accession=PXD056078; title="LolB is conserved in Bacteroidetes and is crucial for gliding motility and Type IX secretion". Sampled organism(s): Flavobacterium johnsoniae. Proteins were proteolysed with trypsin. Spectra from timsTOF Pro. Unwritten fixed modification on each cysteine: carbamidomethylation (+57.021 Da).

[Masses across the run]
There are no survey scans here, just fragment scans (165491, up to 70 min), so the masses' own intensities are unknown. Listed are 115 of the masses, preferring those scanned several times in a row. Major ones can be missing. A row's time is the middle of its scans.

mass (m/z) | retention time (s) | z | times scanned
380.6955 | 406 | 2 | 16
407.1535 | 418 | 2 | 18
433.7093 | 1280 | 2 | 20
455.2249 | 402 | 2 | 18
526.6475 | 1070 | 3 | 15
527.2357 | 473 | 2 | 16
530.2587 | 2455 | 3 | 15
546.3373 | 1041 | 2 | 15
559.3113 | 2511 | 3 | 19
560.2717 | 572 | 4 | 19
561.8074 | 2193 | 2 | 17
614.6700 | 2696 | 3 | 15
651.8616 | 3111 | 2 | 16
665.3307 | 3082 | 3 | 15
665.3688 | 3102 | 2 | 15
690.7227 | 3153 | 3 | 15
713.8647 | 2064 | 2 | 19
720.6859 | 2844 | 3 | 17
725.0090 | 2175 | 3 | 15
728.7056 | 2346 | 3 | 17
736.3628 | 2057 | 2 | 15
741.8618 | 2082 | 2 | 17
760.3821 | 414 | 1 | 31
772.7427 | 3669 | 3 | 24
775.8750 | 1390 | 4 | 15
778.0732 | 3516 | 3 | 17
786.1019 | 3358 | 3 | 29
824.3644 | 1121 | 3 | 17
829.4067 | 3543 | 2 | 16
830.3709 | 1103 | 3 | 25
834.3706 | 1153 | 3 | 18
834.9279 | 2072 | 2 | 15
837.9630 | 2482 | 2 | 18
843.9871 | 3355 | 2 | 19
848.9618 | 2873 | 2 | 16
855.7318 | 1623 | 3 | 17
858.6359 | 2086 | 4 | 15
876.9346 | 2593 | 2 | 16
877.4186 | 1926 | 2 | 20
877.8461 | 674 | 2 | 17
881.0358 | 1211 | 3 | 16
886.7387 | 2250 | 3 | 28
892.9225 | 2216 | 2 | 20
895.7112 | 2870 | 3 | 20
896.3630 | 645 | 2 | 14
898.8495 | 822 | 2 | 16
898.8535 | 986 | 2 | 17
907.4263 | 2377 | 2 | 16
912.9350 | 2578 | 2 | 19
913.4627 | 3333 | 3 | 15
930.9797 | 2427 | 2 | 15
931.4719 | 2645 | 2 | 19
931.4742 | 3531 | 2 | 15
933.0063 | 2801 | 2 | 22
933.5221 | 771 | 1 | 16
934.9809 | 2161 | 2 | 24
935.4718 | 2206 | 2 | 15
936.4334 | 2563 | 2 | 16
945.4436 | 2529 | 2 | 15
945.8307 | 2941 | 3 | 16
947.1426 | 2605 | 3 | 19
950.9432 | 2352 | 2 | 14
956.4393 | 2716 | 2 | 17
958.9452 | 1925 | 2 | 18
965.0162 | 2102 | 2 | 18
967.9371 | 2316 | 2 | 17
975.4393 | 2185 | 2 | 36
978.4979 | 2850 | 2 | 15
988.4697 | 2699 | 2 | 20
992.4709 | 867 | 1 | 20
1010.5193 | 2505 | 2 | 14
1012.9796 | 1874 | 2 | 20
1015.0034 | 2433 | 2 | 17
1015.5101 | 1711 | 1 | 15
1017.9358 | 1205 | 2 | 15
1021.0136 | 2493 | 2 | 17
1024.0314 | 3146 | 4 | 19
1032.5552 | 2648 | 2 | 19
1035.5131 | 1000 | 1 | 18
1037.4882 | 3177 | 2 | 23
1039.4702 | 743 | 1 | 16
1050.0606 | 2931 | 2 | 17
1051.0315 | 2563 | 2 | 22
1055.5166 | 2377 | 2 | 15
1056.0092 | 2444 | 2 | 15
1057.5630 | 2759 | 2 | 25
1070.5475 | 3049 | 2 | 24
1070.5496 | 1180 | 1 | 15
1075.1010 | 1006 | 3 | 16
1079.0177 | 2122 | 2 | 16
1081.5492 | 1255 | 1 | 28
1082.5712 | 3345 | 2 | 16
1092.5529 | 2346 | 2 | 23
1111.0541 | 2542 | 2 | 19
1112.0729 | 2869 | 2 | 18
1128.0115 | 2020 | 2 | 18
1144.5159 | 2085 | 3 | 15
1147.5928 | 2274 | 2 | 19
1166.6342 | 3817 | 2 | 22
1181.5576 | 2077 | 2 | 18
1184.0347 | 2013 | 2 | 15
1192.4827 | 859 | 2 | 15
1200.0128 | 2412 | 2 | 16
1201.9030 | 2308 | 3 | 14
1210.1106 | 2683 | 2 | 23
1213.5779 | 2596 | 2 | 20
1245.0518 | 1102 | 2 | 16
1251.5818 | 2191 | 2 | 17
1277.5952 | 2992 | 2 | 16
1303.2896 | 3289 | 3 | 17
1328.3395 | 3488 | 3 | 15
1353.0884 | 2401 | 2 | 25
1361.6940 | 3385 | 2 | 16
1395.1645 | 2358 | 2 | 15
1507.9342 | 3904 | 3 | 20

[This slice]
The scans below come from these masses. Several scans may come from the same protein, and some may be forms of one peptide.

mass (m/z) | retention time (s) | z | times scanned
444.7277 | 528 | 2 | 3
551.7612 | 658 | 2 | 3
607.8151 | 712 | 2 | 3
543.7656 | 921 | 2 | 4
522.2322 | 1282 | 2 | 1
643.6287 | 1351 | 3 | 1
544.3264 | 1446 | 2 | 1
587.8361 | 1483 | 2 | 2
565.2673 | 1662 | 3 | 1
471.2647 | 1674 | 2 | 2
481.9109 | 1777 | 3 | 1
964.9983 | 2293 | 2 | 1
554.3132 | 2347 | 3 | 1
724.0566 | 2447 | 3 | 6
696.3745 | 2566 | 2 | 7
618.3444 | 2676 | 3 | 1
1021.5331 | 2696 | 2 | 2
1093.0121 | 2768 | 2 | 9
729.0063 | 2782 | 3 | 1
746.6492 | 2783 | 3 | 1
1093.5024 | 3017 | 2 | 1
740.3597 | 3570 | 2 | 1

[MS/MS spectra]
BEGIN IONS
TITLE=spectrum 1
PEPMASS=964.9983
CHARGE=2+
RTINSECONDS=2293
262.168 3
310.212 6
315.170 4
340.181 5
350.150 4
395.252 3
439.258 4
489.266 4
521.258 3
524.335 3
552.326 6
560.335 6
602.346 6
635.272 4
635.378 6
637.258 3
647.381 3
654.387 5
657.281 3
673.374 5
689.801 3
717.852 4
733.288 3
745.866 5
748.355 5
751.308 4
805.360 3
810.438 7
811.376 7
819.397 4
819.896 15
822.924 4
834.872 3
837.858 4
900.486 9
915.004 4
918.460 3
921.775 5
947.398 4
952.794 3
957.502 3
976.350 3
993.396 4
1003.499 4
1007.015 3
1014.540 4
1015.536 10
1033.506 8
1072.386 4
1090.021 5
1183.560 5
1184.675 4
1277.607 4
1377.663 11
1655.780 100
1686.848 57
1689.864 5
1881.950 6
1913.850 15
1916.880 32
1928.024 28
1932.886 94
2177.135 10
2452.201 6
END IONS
Best match: ELPVITGSENESAIDINK
Est. probability: 80%
Competing matches: something unlisted [20%]
Identified fragments:
340.181 b3
439.258 b4
489.266 y4
602.346 y5
635.378 b6-H2O
745.866 y14++
900.486 y17++
1003.499 y9
1377.663 y13
1686.848 y16

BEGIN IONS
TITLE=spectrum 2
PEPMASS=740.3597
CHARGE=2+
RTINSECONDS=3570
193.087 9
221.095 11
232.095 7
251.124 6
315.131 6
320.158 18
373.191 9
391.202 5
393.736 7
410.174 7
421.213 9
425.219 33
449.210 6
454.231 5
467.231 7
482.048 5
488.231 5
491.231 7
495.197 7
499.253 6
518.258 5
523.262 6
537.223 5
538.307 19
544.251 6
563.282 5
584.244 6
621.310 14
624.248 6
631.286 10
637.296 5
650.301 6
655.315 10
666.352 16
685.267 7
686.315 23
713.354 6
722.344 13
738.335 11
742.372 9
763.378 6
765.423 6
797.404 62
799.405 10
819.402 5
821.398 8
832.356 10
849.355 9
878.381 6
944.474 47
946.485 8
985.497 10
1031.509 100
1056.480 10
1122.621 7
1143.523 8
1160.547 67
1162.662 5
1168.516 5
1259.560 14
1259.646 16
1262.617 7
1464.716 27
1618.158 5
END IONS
Best match: GYVESFMQLMFK
Est. probability: 99%
Identified fragments:
221.095 b2
320.158 b3
373.191 internal-MQL
425.219 y3
449.210 b4
538.307 y4
621.310 y10-H2O++
666.352 y5
797.404 y6
944.474 y7
1031.509 y8
1143.523 y9-NH3
1160.547 y9
1168.516 b10-H2O

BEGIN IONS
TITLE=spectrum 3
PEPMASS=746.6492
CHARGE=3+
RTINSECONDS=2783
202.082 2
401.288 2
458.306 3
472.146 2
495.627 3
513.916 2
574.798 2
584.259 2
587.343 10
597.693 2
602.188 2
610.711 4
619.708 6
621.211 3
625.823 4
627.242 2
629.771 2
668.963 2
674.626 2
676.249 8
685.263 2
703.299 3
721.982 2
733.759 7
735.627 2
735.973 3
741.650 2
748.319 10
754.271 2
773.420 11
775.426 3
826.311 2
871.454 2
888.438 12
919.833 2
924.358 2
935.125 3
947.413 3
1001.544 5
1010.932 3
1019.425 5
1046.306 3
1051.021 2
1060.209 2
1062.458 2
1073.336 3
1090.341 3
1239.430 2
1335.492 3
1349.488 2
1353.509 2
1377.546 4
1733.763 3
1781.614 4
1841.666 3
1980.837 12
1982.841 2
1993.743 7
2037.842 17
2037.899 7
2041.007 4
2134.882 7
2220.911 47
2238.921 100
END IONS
Best match: NSGSCTSEITFLDGEEGILR, carrying an iron(III) ion in place of three protons (+52.911 Da) at an undetermined site
Est. probability: 40%
Competing matches: something unlisted [60%]
Identified fragments:
202.082 b2
401.288 y3
458.306 y4
574.798 y10++
587.343 y5
676.249 b7-H2O
773.420 y7
888.438 y8
1001.544 y9
1062.458 y19++
1090.341 b10

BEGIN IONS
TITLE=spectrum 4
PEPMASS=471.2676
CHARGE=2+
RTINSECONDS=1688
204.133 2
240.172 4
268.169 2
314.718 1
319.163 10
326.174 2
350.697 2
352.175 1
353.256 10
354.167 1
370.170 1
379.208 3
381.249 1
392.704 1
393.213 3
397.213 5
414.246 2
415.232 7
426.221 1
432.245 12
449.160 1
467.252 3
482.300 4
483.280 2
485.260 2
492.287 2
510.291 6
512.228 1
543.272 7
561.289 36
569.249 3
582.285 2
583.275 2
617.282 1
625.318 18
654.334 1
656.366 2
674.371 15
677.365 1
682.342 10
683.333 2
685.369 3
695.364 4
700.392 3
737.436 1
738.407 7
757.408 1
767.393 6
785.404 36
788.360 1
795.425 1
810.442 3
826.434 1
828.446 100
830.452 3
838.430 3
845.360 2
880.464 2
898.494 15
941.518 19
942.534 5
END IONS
Best match: IAT(-h2o)LEIDGK
Est. probability: 90%
Identified fragments:
204.133 y2
240.172 a3
268.169 b3
319.163 y3
353.256 a4
379.208 y7++
381.249 b4
432.245 y4
482.300 a5
510.291 b5
543.272 y5-H2O
561.289 y5
656.366 y6-H2O
674.371 y6
738.407 b7
757.408 y7
795.425 b8
810.442 y8-H2O
828.446 y8

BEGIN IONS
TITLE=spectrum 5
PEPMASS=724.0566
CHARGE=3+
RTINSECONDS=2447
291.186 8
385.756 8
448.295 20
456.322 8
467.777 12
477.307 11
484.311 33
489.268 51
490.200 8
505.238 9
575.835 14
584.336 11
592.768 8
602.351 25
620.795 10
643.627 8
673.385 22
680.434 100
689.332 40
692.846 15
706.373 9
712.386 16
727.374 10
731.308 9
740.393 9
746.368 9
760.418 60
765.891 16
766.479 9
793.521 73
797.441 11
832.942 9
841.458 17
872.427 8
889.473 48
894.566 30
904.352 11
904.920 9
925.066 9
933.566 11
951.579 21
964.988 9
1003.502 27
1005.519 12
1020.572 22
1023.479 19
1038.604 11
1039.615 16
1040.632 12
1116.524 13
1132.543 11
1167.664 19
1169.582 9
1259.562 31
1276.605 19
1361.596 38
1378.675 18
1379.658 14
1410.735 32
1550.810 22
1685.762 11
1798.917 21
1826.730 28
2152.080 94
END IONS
Best match: KIELPVITGSENESAIDINK
Est. probability: 99%
Identified fragments:
291.186 b5++
467.777 b9-NH3++
484.311 b4
489.268 y4
584.336 b11++
602.351 y5
673.385 y6
680.434 b6
689.332 y13++
740.393 b14-H2O++
760.418 y7
793.521 b7
832.942 b16-NH3++
841.458 b16++
872.427 y8-NH3
889.473 y8
894.566 b8
933.566 b9-H2O
951.579 b9
964.988 y18++
1003.502 y9
1038.604 b10
1132.543 y10
1167.664 b11
1259.562 y12-NH3
1276.605 y12
1410.735 b13
1550.810 b15-H2O

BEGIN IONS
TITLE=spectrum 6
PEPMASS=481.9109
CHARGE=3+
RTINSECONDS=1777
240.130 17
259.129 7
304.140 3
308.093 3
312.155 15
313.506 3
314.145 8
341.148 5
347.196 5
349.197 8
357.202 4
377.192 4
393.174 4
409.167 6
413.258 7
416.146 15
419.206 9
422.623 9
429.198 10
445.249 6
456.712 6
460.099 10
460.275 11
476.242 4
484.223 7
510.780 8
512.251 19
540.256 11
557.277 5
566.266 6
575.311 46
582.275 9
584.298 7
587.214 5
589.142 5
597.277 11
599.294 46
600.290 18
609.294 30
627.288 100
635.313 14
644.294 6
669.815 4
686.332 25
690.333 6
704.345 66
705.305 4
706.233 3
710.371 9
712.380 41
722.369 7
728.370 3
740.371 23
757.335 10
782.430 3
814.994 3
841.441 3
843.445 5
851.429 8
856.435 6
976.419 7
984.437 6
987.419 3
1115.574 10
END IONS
Best match: YRGYSIEDLAEK
Est. probability: 99%
Identified fragments:
259.129 y2-NH3
314.145 b5++
347.196 y3
349.197 a3
377.192 b3
429.198 internal-EDLA
460.275 y4
540.256 b4
599.294 a5
627.288 b5
686.332 y6-H2O
704.345 y6
712.380 a6
740.371 b6
984.437 b8

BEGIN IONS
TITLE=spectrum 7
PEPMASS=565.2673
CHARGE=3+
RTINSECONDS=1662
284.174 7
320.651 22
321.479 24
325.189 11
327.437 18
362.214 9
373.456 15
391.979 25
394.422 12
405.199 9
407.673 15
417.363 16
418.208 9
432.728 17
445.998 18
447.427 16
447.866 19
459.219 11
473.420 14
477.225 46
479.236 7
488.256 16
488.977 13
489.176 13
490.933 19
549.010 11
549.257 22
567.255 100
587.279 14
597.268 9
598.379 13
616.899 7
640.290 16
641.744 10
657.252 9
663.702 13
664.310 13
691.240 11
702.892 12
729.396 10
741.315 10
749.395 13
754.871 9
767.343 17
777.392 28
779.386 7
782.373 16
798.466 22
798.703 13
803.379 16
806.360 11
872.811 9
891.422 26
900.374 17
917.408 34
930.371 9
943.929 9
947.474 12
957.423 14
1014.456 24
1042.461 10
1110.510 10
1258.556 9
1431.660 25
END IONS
Best match: KSMGYPLNYYDNTK
Est. probability: 90%
Identified fragments:
320.651 y5++
459.219 y4-H2O
477.225 y4
549.257 b5-H2O
567.255 b5
640.290 y5
664.310 b6
749.395 a7
777.392 b7
891.422 b8
900.374 y7-NH3
917.408 y7
1110.510 y9-NH3

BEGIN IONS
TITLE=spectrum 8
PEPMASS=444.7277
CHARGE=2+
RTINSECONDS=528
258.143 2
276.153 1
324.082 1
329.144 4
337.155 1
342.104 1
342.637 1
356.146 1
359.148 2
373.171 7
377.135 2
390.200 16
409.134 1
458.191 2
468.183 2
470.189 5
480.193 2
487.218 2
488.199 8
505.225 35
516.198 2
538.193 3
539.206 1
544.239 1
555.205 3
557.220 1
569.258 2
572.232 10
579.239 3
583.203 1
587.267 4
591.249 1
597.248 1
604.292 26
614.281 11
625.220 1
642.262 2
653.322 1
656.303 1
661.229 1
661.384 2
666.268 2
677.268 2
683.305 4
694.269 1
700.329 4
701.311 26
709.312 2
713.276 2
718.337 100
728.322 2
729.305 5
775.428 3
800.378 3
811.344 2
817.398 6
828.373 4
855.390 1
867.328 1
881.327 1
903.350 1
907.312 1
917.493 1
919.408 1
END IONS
Best match: AVNVDNEK
Est. probability: 99%
Identified fragments:
258.143 y2-H2O
276.153 y2
329.144 internal-NVD
373.171 y3-NH3
390.200 y3
458.191 internal-VDNE
487.218 y4-H2O
488.199 y4-NH3
505.225 y4
587.267 y5-NH3
604.292 y5
700.329 y6-H2O
701.311 y6-NH3
718.337 y6
800.378 y7-NH3
817.398 y7

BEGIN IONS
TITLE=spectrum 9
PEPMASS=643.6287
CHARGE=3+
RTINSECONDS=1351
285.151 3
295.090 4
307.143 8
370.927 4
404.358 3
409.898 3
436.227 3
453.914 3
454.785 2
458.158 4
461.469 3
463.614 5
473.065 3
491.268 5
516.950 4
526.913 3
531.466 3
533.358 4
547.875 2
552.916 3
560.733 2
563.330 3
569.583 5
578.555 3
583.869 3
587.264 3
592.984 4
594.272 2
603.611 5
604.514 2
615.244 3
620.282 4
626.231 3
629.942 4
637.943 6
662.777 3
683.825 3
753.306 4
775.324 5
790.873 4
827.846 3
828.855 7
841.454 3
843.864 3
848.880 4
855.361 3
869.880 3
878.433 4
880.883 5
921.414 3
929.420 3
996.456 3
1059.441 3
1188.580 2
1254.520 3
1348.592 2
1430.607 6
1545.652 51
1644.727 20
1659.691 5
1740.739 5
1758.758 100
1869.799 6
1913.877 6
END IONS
Compared with scan 8, this peptide measures about 1040.42 Da heavier. Shifted by that mass: scan 8's y3 to 1430.607 (y11 here), y4 to 1545.652 (y12 here), y5 to 1644.727 (y13 here), y6 to 1758.758 (y14 here).
Best match: AVNVDNEKEM(ox)YEAICK
Est. probability: 99%
Identified fragments:
285.151 b3
307.143 y2
491.268 y4
594.272 y9++
637.943 p-NH3+++
929.420 y15++
1059.441 y8
1430.607 y11
1545.652 y12
1644.727 y13
1740.739 y14-H2O
1758.758 y14

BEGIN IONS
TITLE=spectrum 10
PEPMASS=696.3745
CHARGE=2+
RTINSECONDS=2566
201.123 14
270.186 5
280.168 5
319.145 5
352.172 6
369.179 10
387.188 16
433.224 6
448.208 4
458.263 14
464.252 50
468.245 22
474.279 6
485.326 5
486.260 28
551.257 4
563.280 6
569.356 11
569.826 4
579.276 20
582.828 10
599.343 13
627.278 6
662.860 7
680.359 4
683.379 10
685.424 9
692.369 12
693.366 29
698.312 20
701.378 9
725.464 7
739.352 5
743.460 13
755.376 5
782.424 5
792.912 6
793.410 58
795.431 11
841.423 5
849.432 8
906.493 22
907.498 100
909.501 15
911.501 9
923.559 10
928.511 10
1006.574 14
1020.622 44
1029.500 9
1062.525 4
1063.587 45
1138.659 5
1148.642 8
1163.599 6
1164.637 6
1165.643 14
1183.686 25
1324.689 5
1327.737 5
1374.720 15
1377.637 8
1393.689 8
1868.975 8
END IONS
Best match: DLTGVITIDPGYK
Est. probability: 99%
Identified fragments:
201.123 a2
369.179 b4-H2O
387.188 b4
458.263 a5
464.252 y4
468.245 b5-H2O
486.260 b5
579.276 y5
599.343 b6
692.369 y6
793.410 y7
906.493 y8
928.511 b9

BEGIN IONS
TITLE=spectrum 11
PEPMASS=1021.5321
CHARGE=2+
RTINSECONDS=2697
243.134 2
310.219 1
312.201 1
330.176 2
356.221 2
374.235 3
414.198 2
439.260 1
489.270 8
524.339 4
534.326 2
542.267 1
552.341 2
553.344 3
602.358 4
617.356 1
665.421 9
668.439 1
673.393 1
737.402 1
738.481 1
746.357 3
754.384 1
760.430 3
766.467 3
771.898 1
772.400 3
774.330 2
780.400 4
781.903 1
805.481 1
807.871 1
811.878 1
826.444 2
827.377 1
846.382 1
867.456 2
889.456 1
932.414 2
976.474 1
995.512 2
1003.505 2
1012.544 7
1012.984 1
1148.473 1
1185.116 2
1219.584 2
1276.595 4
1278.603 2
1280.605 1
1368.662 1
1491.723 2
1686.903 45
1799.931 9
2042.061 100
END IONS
Compared with scan 5, this peptide measures about 128.10 Da lighter. The peaks in common include scan 5's y4, y5, y6, y7, y8, y9 and y12. Shifted by that mass: that scan's b4 to 356.221 (b3 here), b6 to 552.341 (b5 here), b7 to 665.421 (b6 here), b8 to 766.467 (b7 here).
Best match: IELPVITGSENESAIDINK
Est. probability: 99%
Identified fragments:
243.134 b2
356.221 b3
374.235 y3
489.270 y4
534.326 b5-H2O
552.341 b5
602.358 y5
665.421 b6
673.393 y6
738.481 a7
760.430 y7
766.467 b7
805.481 b8-H2O
889.456 y8
1003.505 y9
1012.544 p-H2O++
1219.584 y11
1276.595 y12
1799.931 y17
2042.061 p
Further peaks fit a co-eluting peptide: VGDAAQMTASLGASYEVLTR, 2+, precursor 1020.50. Ions: b5 414.198, y7 867.456, b10 932.414, y9 995.512

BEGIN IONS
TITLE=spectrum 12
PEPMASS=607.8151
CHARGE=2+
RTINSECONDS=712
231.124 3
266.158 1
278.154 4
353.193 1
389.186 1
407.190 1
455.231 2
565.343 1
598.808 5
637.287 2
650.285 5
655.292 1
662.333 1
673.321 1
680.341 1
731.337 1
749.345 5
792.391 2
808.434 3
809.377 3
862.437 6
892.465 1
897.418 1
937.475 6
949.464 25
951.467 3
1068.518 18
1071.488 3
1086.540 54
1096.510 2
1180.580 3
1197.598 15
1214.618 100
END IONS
Best match: KHSLVNEEMK
Est. probability: 99%
Identified fragments:
266.158 b2
278.154 y2
353.193 b3
389.186 y3-H2O
407.190 y3
565.343 b5
598.808 p-H2O++
650.285 y5
731.337 y6-H2O
749.345 y6
808.434 b7
862.437 y7
937.475 b8
949.464 y8
1068.518 b9
1086.540 y9
1214.618 p

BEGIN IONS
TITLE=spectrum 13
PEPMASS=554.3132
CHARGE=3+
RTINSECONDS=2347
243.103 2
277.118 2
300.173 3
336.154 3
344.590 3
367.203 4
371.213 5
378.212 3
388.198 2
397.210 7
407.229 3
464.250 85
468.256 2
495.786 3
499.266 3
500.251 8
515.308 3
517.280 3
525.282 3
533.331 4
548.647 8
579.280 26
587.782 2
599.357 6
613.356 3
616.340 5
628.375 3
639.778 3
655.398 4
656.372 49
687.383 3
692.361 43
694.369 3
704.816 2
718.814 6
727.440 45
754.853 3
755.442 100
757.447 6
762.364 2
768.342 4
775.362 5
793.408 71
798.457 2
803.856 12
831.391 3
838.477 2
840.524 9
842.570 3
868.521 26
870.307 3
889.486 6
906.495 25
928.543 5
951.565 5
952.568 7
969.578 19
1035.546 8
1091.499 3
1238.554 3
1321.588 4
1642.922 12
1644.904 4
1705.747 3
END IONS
Relative to scan 10, the neutral mass is about 269.18 Da heavier. Recurring here: scan 10's y4, y5, y6, y7 and y8. Shifted by that mass: scan 10's b4 to 656.372 (b6 here), b5 to 755.442 (b7 here), b6 to 868.521 (b8 here).
Best match: LRDLTGVITIDPGYK
Est. probability: 99%
Identified fragments:
367.203 y3
388.198 y7-H2O++
397.210 y7++
464.250 y4
548.647 p-NH3+++
579.280 y5
599.357 b5
628.375 a6
656.372 b6
692.361 y6
755.442 b7
793.408 y7
868.521 b8
906.495 y8
951.565 b9-H2O
969.578 b9

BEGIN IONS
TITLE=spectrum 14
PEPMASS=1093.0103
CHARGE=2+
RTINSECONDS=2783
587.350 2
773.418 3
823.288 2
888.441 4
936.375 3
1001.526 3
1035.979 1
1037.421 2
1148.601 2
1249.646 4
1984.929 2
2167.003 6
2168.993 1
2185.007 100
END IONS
Best match: NSGSCTSEITFLDGEEGILR
Est. probability: 90%
Identified fragments:
587.350 y5
773.418 y7
823.288 b8
888.441 y8
936.375 b9
1001.526 y9
1035.979 y19++
1037.421 b10
1148.601 y10
1249.646 y11
2185.007 p

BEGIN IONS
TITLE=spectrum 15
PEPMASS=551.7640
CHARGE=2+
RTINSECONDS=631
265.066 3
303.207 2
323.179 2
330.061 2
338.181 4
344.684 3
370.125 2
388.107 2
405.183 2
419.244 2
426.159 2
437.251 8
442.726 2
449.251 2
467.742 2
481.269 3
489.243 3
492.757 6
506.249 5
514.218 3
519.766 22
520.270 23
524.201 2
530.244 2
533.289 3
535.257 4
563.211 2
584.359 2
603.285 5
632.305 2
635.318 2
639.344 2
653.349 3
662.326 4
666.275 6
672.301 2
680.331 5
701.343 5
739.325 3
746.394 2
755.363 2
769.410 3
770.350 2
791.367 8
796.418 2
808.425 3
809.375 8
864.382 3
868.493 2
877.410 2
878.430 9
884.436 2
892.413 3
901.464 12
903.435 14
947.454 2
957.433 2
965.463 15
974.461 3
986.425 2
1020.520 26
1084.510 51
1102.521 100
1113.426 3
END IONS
Best match: HSLVNEEM(ox)K
Est. probability: 99%
Identified fragments:
338.181 b3
405.183 y3-H2O
419.244 b4-H2O
437.251 b4
519.766 p-CH4SO++
520.270 p-CH4SO++ iso1
533.289 b5-H2O
662.326 b6-H2O
666.275 y5
680.331 b6
701.343 y6-CH4SO
791.367 b7-H2O
809.375 b7
878.430 y7
892.413 b8-CH4SO
901.464 y8-CH4SO
947.454 y8-H2O
965.463 y8
1102.521 p

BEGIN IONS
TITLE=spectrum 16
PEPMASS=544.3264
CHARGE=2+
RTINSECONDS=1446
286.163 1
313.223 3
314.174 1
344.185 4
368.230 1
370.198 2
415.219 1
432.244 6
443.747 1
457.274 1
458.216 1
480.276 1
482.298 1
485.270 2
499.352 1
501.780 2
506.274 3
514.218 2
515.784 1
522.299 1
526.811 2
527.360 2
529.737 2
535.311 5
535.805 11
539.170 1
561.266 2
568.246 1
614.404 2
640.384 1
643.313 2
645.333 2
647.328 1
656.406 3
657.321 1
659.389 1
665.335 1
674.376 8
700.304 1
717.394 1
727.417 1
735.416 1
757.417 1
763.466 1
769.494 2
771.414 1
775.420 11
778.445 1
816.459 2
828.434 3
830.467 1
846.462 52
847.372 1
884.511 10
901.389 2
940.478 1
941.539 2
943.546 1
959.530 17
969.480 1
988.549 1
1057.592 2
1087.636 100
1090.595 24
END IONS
Against scan 4, this peptide measures about 146.12 Da heavier. Shared peaks include that scan's y4 and y6. Moved by the same mass: that scan's b4 to 527.360 (b5 here), b5 to 656.406 (b6 here), b7 to 884.511 (b8 here), b8 to 941.539 (b9 here).
Best match: KIATLEIDGK
Est. probability: 99%
Identified fragments:
313.223 b3
344.185 internal-TLE
415.219 y4-NH3
432.244 y4
480.276 y9++
527.360 b5
535.311 p-H2O++
535.805 p-NH3++
656.406 b6
674.376 y6
757.417 y7-H2O
769.494 b7
775.420 y7
828.434 y8-H2O
846.462 y8
884.511 b8
941.539 b9
959.530 y9
1087.636 p

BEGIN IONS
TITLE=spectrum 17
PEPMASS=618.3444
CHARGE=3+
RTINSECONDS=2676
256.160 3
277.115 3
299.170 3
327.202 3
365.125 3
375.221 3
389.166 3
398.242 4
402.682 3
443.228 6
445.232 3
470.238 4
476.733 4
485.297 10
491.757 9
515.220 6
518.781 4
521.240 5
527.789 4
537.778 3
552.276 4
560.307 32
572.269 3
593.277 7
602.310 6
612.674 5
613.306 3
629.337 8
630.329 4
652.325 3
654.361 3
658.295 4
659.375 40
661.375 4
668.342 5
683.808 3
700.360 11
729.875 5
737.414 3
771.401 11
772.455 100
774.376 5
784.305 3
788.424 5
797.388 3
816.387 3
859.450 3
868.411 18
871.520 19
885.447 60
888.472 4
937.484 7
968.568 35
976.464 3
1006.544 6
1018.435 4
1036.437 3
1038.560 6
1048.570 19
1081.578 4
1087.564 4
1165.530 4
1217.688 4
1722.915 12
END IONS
Best match: LPTGPYAANPVIVNALDK
Est. probability: 99%
Identified fragments:
299.170 internal-NAL
327.202 internal-IVN
375.221 y3
398.242 internal-IVNA
560.307 y5
612.674 p-NH3+++
629.337 b6
659.375 y6
700.360 b7
771.401 b8
772.455 y7
868.411 b9-NH3
871.520 y8
885.447 b9
968.568 y9
1081.578 b11
1722.915 y17-NH3

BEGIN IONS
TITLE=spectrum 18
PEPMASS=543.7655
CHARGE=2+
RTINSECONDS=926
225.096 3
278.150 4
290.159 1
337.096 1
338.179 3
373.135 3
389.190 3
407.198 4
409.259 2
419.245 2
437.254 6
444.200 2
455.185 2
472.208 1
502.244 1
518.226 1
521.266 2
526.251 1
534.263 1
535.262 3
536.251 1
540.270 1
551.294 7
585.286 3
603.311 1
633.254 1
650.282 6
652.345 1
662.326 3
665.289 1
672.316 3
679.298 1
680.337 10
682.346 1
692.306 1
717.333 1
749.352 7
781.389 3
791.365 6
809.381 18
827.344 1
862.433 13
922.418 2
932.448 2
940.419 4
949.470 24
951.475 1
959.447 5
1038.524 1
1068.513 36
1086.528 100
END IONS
Relative to scan 15, the neutral mass is about 16.00 Da lighter. Recurring here: that scan's b3, b4, b6 and b7. Shifted by that mass: that scan's y5 to 650.282, y7 to 862.433, y8 to 949.470.
Best match: HSLVNEEMK
Est. probability: 99%
Identified fragments:
225.096 b2
278.150 y2
338.179 b3
373.135 internal-NEE
389.190 y3-H2O
407.198 y3
409.259 a4
419.245 b4-H2O
437.254 b4
472.208 internal-VNEE
518.226 y4-H2O
534.263 b5-NH3
551.294 b5
633.254 y5-NH3
650.282 y5
652.345 a6
662.326 b6-H2O
680.337 b6
749.352 y6
781.389 a7
791.365 b7-H2O
809.381 b7
862.433 y7
922.418 b8-H2O
932.448 y8-NH3
940.419 b8
949.470 y8
1086.528 p

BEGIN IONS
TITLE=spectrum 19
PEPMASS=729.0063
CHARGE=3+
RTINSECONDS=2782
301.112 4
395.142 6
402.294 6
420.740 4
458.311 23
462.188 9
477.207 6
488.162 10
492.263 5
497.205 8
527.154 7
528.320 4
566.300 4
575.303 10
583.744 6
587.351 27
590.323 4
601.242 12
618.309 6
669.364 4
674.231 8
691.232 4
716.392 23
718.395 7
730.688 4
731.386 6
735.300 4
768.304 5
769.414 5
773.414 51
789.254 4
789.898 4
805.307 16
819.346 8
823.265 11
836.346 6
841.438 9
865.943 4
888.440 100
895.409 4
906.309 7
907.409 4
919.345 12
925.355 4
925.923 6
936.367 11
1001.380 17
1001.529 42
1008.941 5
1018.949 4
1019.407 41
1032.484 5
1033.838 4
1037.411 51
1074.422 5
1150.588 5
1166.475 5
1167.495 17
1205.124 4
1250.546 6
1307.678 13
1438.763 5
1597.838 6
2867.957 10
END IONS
Same neutral mass as scan 14, at another charge and at about the same time. Shared peaks include scan 14's b9, b10, y5, y7, y8 and y9.
Best match: NSGSCTSEITFLDGEEGILR
Est. probability: 90%
Identified fragments:
458.311 y4
488.162 b5-H2O
492.263 y9-H2O++
587.351 y5
716.392 y6
773.414 y7
789.898 y14++
888.440 y8
919.345 b9-NH3
936.367 b9
1001.529 y9
1019.407 b10-H2O
1037.411 b10
1166.475 b11-H2O

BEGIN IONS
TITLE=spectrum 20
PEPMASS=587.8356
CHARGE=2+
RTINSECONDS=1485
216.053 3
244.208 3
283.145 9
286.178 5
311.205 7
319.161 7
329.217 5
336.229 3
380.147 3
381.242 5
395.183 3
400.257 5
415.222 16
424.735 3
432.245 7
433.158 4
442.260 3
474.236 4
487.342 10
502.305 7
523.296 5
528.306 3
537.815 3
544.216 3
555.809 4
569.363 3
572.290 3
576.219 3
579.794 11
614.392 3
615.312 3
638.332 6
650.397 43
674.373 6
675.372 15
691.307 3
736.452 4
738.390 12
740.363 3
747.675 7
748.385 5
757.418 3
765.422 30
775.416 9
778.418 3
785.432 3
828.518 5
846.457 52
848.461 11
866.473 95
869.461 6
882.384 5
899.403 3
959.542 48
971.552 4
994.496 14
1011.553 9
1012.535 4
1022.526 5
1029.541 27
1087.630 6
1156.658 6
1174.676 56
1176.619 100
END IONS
Relative to scan 16, this peptide measures about 87.02 Da heavier. Recurring here: that scan's y4, y6, y7, y8 and y9. Moved by the same mass: scan 16's b5 to 614.392 (b6 here).
Best match: SKIATLEIDGK
Est. probability: 99%
Identified fragments:
286.178 internal-IAT
311.205 b3-H2O
319.161 y3
329.217 b3
400.257 b4
415.222 y4-NH3
432.245 y4
614.392 b6
674.373 y6
757.418 y7-H2O
775.416 y7
846.457 y8
959.542 y9
971.552 b9
1011.553 b10-NH3
1087.630 y10
1174.676 p

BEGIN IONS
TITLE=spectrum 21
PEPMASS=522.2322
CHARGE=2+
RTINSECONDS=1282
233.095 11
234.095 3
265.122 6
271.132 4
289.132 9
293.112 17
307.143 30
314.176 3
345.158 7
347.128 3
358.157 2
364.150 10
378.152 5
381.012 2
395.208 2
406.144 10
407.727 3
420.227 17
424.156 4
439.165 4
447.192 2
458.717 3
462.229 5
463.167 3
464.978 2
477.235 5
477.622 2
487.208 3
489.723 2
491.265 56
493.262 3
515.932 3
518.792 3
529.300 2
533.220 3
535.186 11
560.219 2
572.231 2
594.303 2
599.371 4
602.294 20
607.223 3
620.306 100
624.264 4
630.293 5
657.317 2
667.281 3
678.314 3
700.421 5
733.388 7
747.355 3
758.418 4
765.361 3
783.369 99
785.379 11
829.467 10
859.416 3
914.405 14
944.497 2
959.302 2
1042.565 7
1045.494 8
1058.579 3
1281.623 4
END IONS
Best match: EMYEAICK
Est. probability: 99%
Identified fragments:
233.095 a2
289.132 y2-H2O
293.112 internal-YE
307.143 y2
345.158 internal-AIC
364.150 internal-YEA
406.144 b3-H2O
420.227 y3
424.156 b3
477.235 internal-YEAI
491.265 y4
535.186 b4-H2O
602.294 y5-H2O
620.306 y5
765.361 y6-H2O
783.369 y6
914.405 y7

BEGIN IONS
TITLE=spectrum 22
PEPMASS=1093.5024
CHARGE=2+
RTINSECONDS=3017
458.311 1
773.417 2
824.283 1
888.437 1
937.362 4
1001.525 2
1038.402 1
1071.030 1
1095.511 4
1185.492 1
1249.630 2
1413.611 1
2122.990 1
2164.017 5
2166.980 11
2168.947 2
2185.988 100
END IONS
Relative to scan 14, the neutral mass is about 0.98 Da heavier. The peaks in common include that scan's y7, y8, y9 and y11. Shifted by that mass: that scan's b8 to 824.283, b9 to 937.362, b10 to 1038.402.
Best match: N(deam)SGSCTSEITFLDGEEGILR
Est. probability: 80%
Competing matches: something unlisted [20%]
Identified fragments:
458.311 y4
773.417 y7
824.283 b8
888.437 y8
937.362 b9
1001.525 y9
1038.402 b10
1185.492 b11
1249.630 y11
1413.611 b13
2185.988 p

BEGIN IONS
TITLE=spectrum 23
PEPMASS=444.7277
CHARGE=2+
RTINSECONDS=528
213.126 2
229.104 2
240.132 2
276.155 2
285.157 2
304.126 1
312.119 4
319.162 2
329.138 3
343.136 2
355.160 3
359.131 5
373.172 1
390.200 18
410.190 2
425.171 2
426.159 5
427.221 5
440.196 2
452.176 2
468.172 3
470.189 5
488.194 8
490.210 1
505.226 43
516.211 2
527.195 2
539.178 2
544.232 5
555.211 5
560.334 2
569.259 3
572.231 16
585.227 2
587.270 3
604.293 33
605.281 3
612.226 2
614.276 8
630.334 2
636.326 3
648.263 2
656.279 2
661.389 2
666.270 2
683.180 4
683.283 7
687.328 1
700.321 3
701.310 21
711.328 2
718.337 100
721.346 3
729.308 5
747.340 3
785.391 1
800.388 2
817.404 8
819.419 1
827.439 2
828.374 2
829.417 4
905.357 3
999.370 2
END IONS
The same precursor as scan 8 and at about the same time. Recurring here: scan 8's y2, y3, y4, y5, y6 and y7.
Best match: AVNVDNEK
Est. probability: 99%
Identified fragments:
276.155 y2
285.157 b3
373.172 y3-NH3
390.200 y3
488.194 y4-NH3
505.226 y4
587.270 y5-NH3
604.293 y5
700.321 y6-H2O
701.310 y6-NH3
718.337 y6
800.388 y7-NH3
817.404 y7

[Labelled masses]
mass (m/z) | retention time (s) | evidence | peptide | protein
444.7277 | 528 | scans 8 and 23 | AVNVDNEK | Citrate synthase (A0A1M5L6G4)
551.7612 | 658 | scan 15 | HSLVNEEM(ox)K | Citrate synthase (A0A1M5L6G4)
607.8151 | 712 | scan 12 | KHSLVNEEMK | Citrate synthase (A0A1M5L6G4)
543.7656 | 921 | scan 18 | HSLVNEEMK | Citrate synthase (A0A1M5L6G4)
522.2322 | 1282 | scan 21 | EMYEAICK | Citrate synthase (A0A1M5L6G4)
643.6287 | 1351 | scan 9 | AVNVDNEKEM(ox)YEAICK | Citrate synthase (A0A1M5L6G4)
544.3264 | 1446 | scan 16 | KIATLEIDGK | Citrate synthase (A0A1M5L6G4)
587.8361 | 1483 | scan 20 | SKIATLEIDGK | Citrate synthase (A0A1M5L6G4)
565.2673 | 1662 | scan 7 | KSMGYPLNYYDNTK | Citrate synthase (A0A1M5L6G4)
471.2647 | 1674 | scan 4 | IAT(-h2o)LEIDGK | Citrate synthase (A0A1M5L6G4)
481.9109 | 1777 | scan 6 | YRGYSIEDLAEK | Citrate synthase (A0A1M5L6G4)
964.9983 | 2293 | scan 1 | ELPVITGSENESAIDINK (uncertain) | Citrate synthase (A0A1M5L6G4), if the peptide is right
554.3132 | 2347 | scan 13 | LRDLTGVITIDPGYK | Citrate synthase (A0A1M5L6G4)
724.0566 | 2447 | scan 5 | KIELPVITGSENESAIDINK | Citrate synthase (A0A1M5L6G4)
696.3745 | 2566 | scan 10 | DLTGVITIDPGYK | Citrate synthase (A0A1M5L6G4)
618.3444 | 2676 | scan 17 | LPTGPYAANPVIVNALDK | Citrate synthase (A0A1M5L6G4)
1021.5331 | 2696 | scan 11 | IELPVITGSENESAIDINK | Citrate synthase (A0A1M5L6G4)
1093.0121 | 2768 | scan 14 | NSGSCTSEITFLDGEEGILR | Citrate synthase (A0A1M5L6G4)
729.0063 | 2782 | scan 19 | NSGSCTSEITFLDGEEGILR | Citrate synthase (A0A1M5L6G4)
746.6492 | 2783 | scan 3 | NSGSCTSEITFLDGEEGILR and an iron(III) ion in place of three protons (+52.911 Da), position not fixed by the fragments (only a guess) | Citrate synthase (A0A1M5L6G4), if the peptide is right
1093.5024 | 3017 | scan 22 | N(deam)SGSCTSEITFLDGEEGILR (uncertain) | Citrate synthase (A0A1M5L6G4), if the peptide is right
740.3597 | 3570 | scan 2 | GYVESFMQLMFK | Citrate synthase (A0A1M5L6G4)

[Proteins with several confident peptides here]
- Scans 2, 4, 5, 6, 7, 8, 9, 10, 11, 12, 13, 14, 15, 16, 17, 18, 19, 20, 21 and 23: 17 peptides of Citrate synthase (SAMN05444388_103357, A0A1M5L6G4). These scans cover residues 2-79, 109-118, 148-163 and 178-221 of its 425 residues. Scans 1, 3 and 22 may belong here too.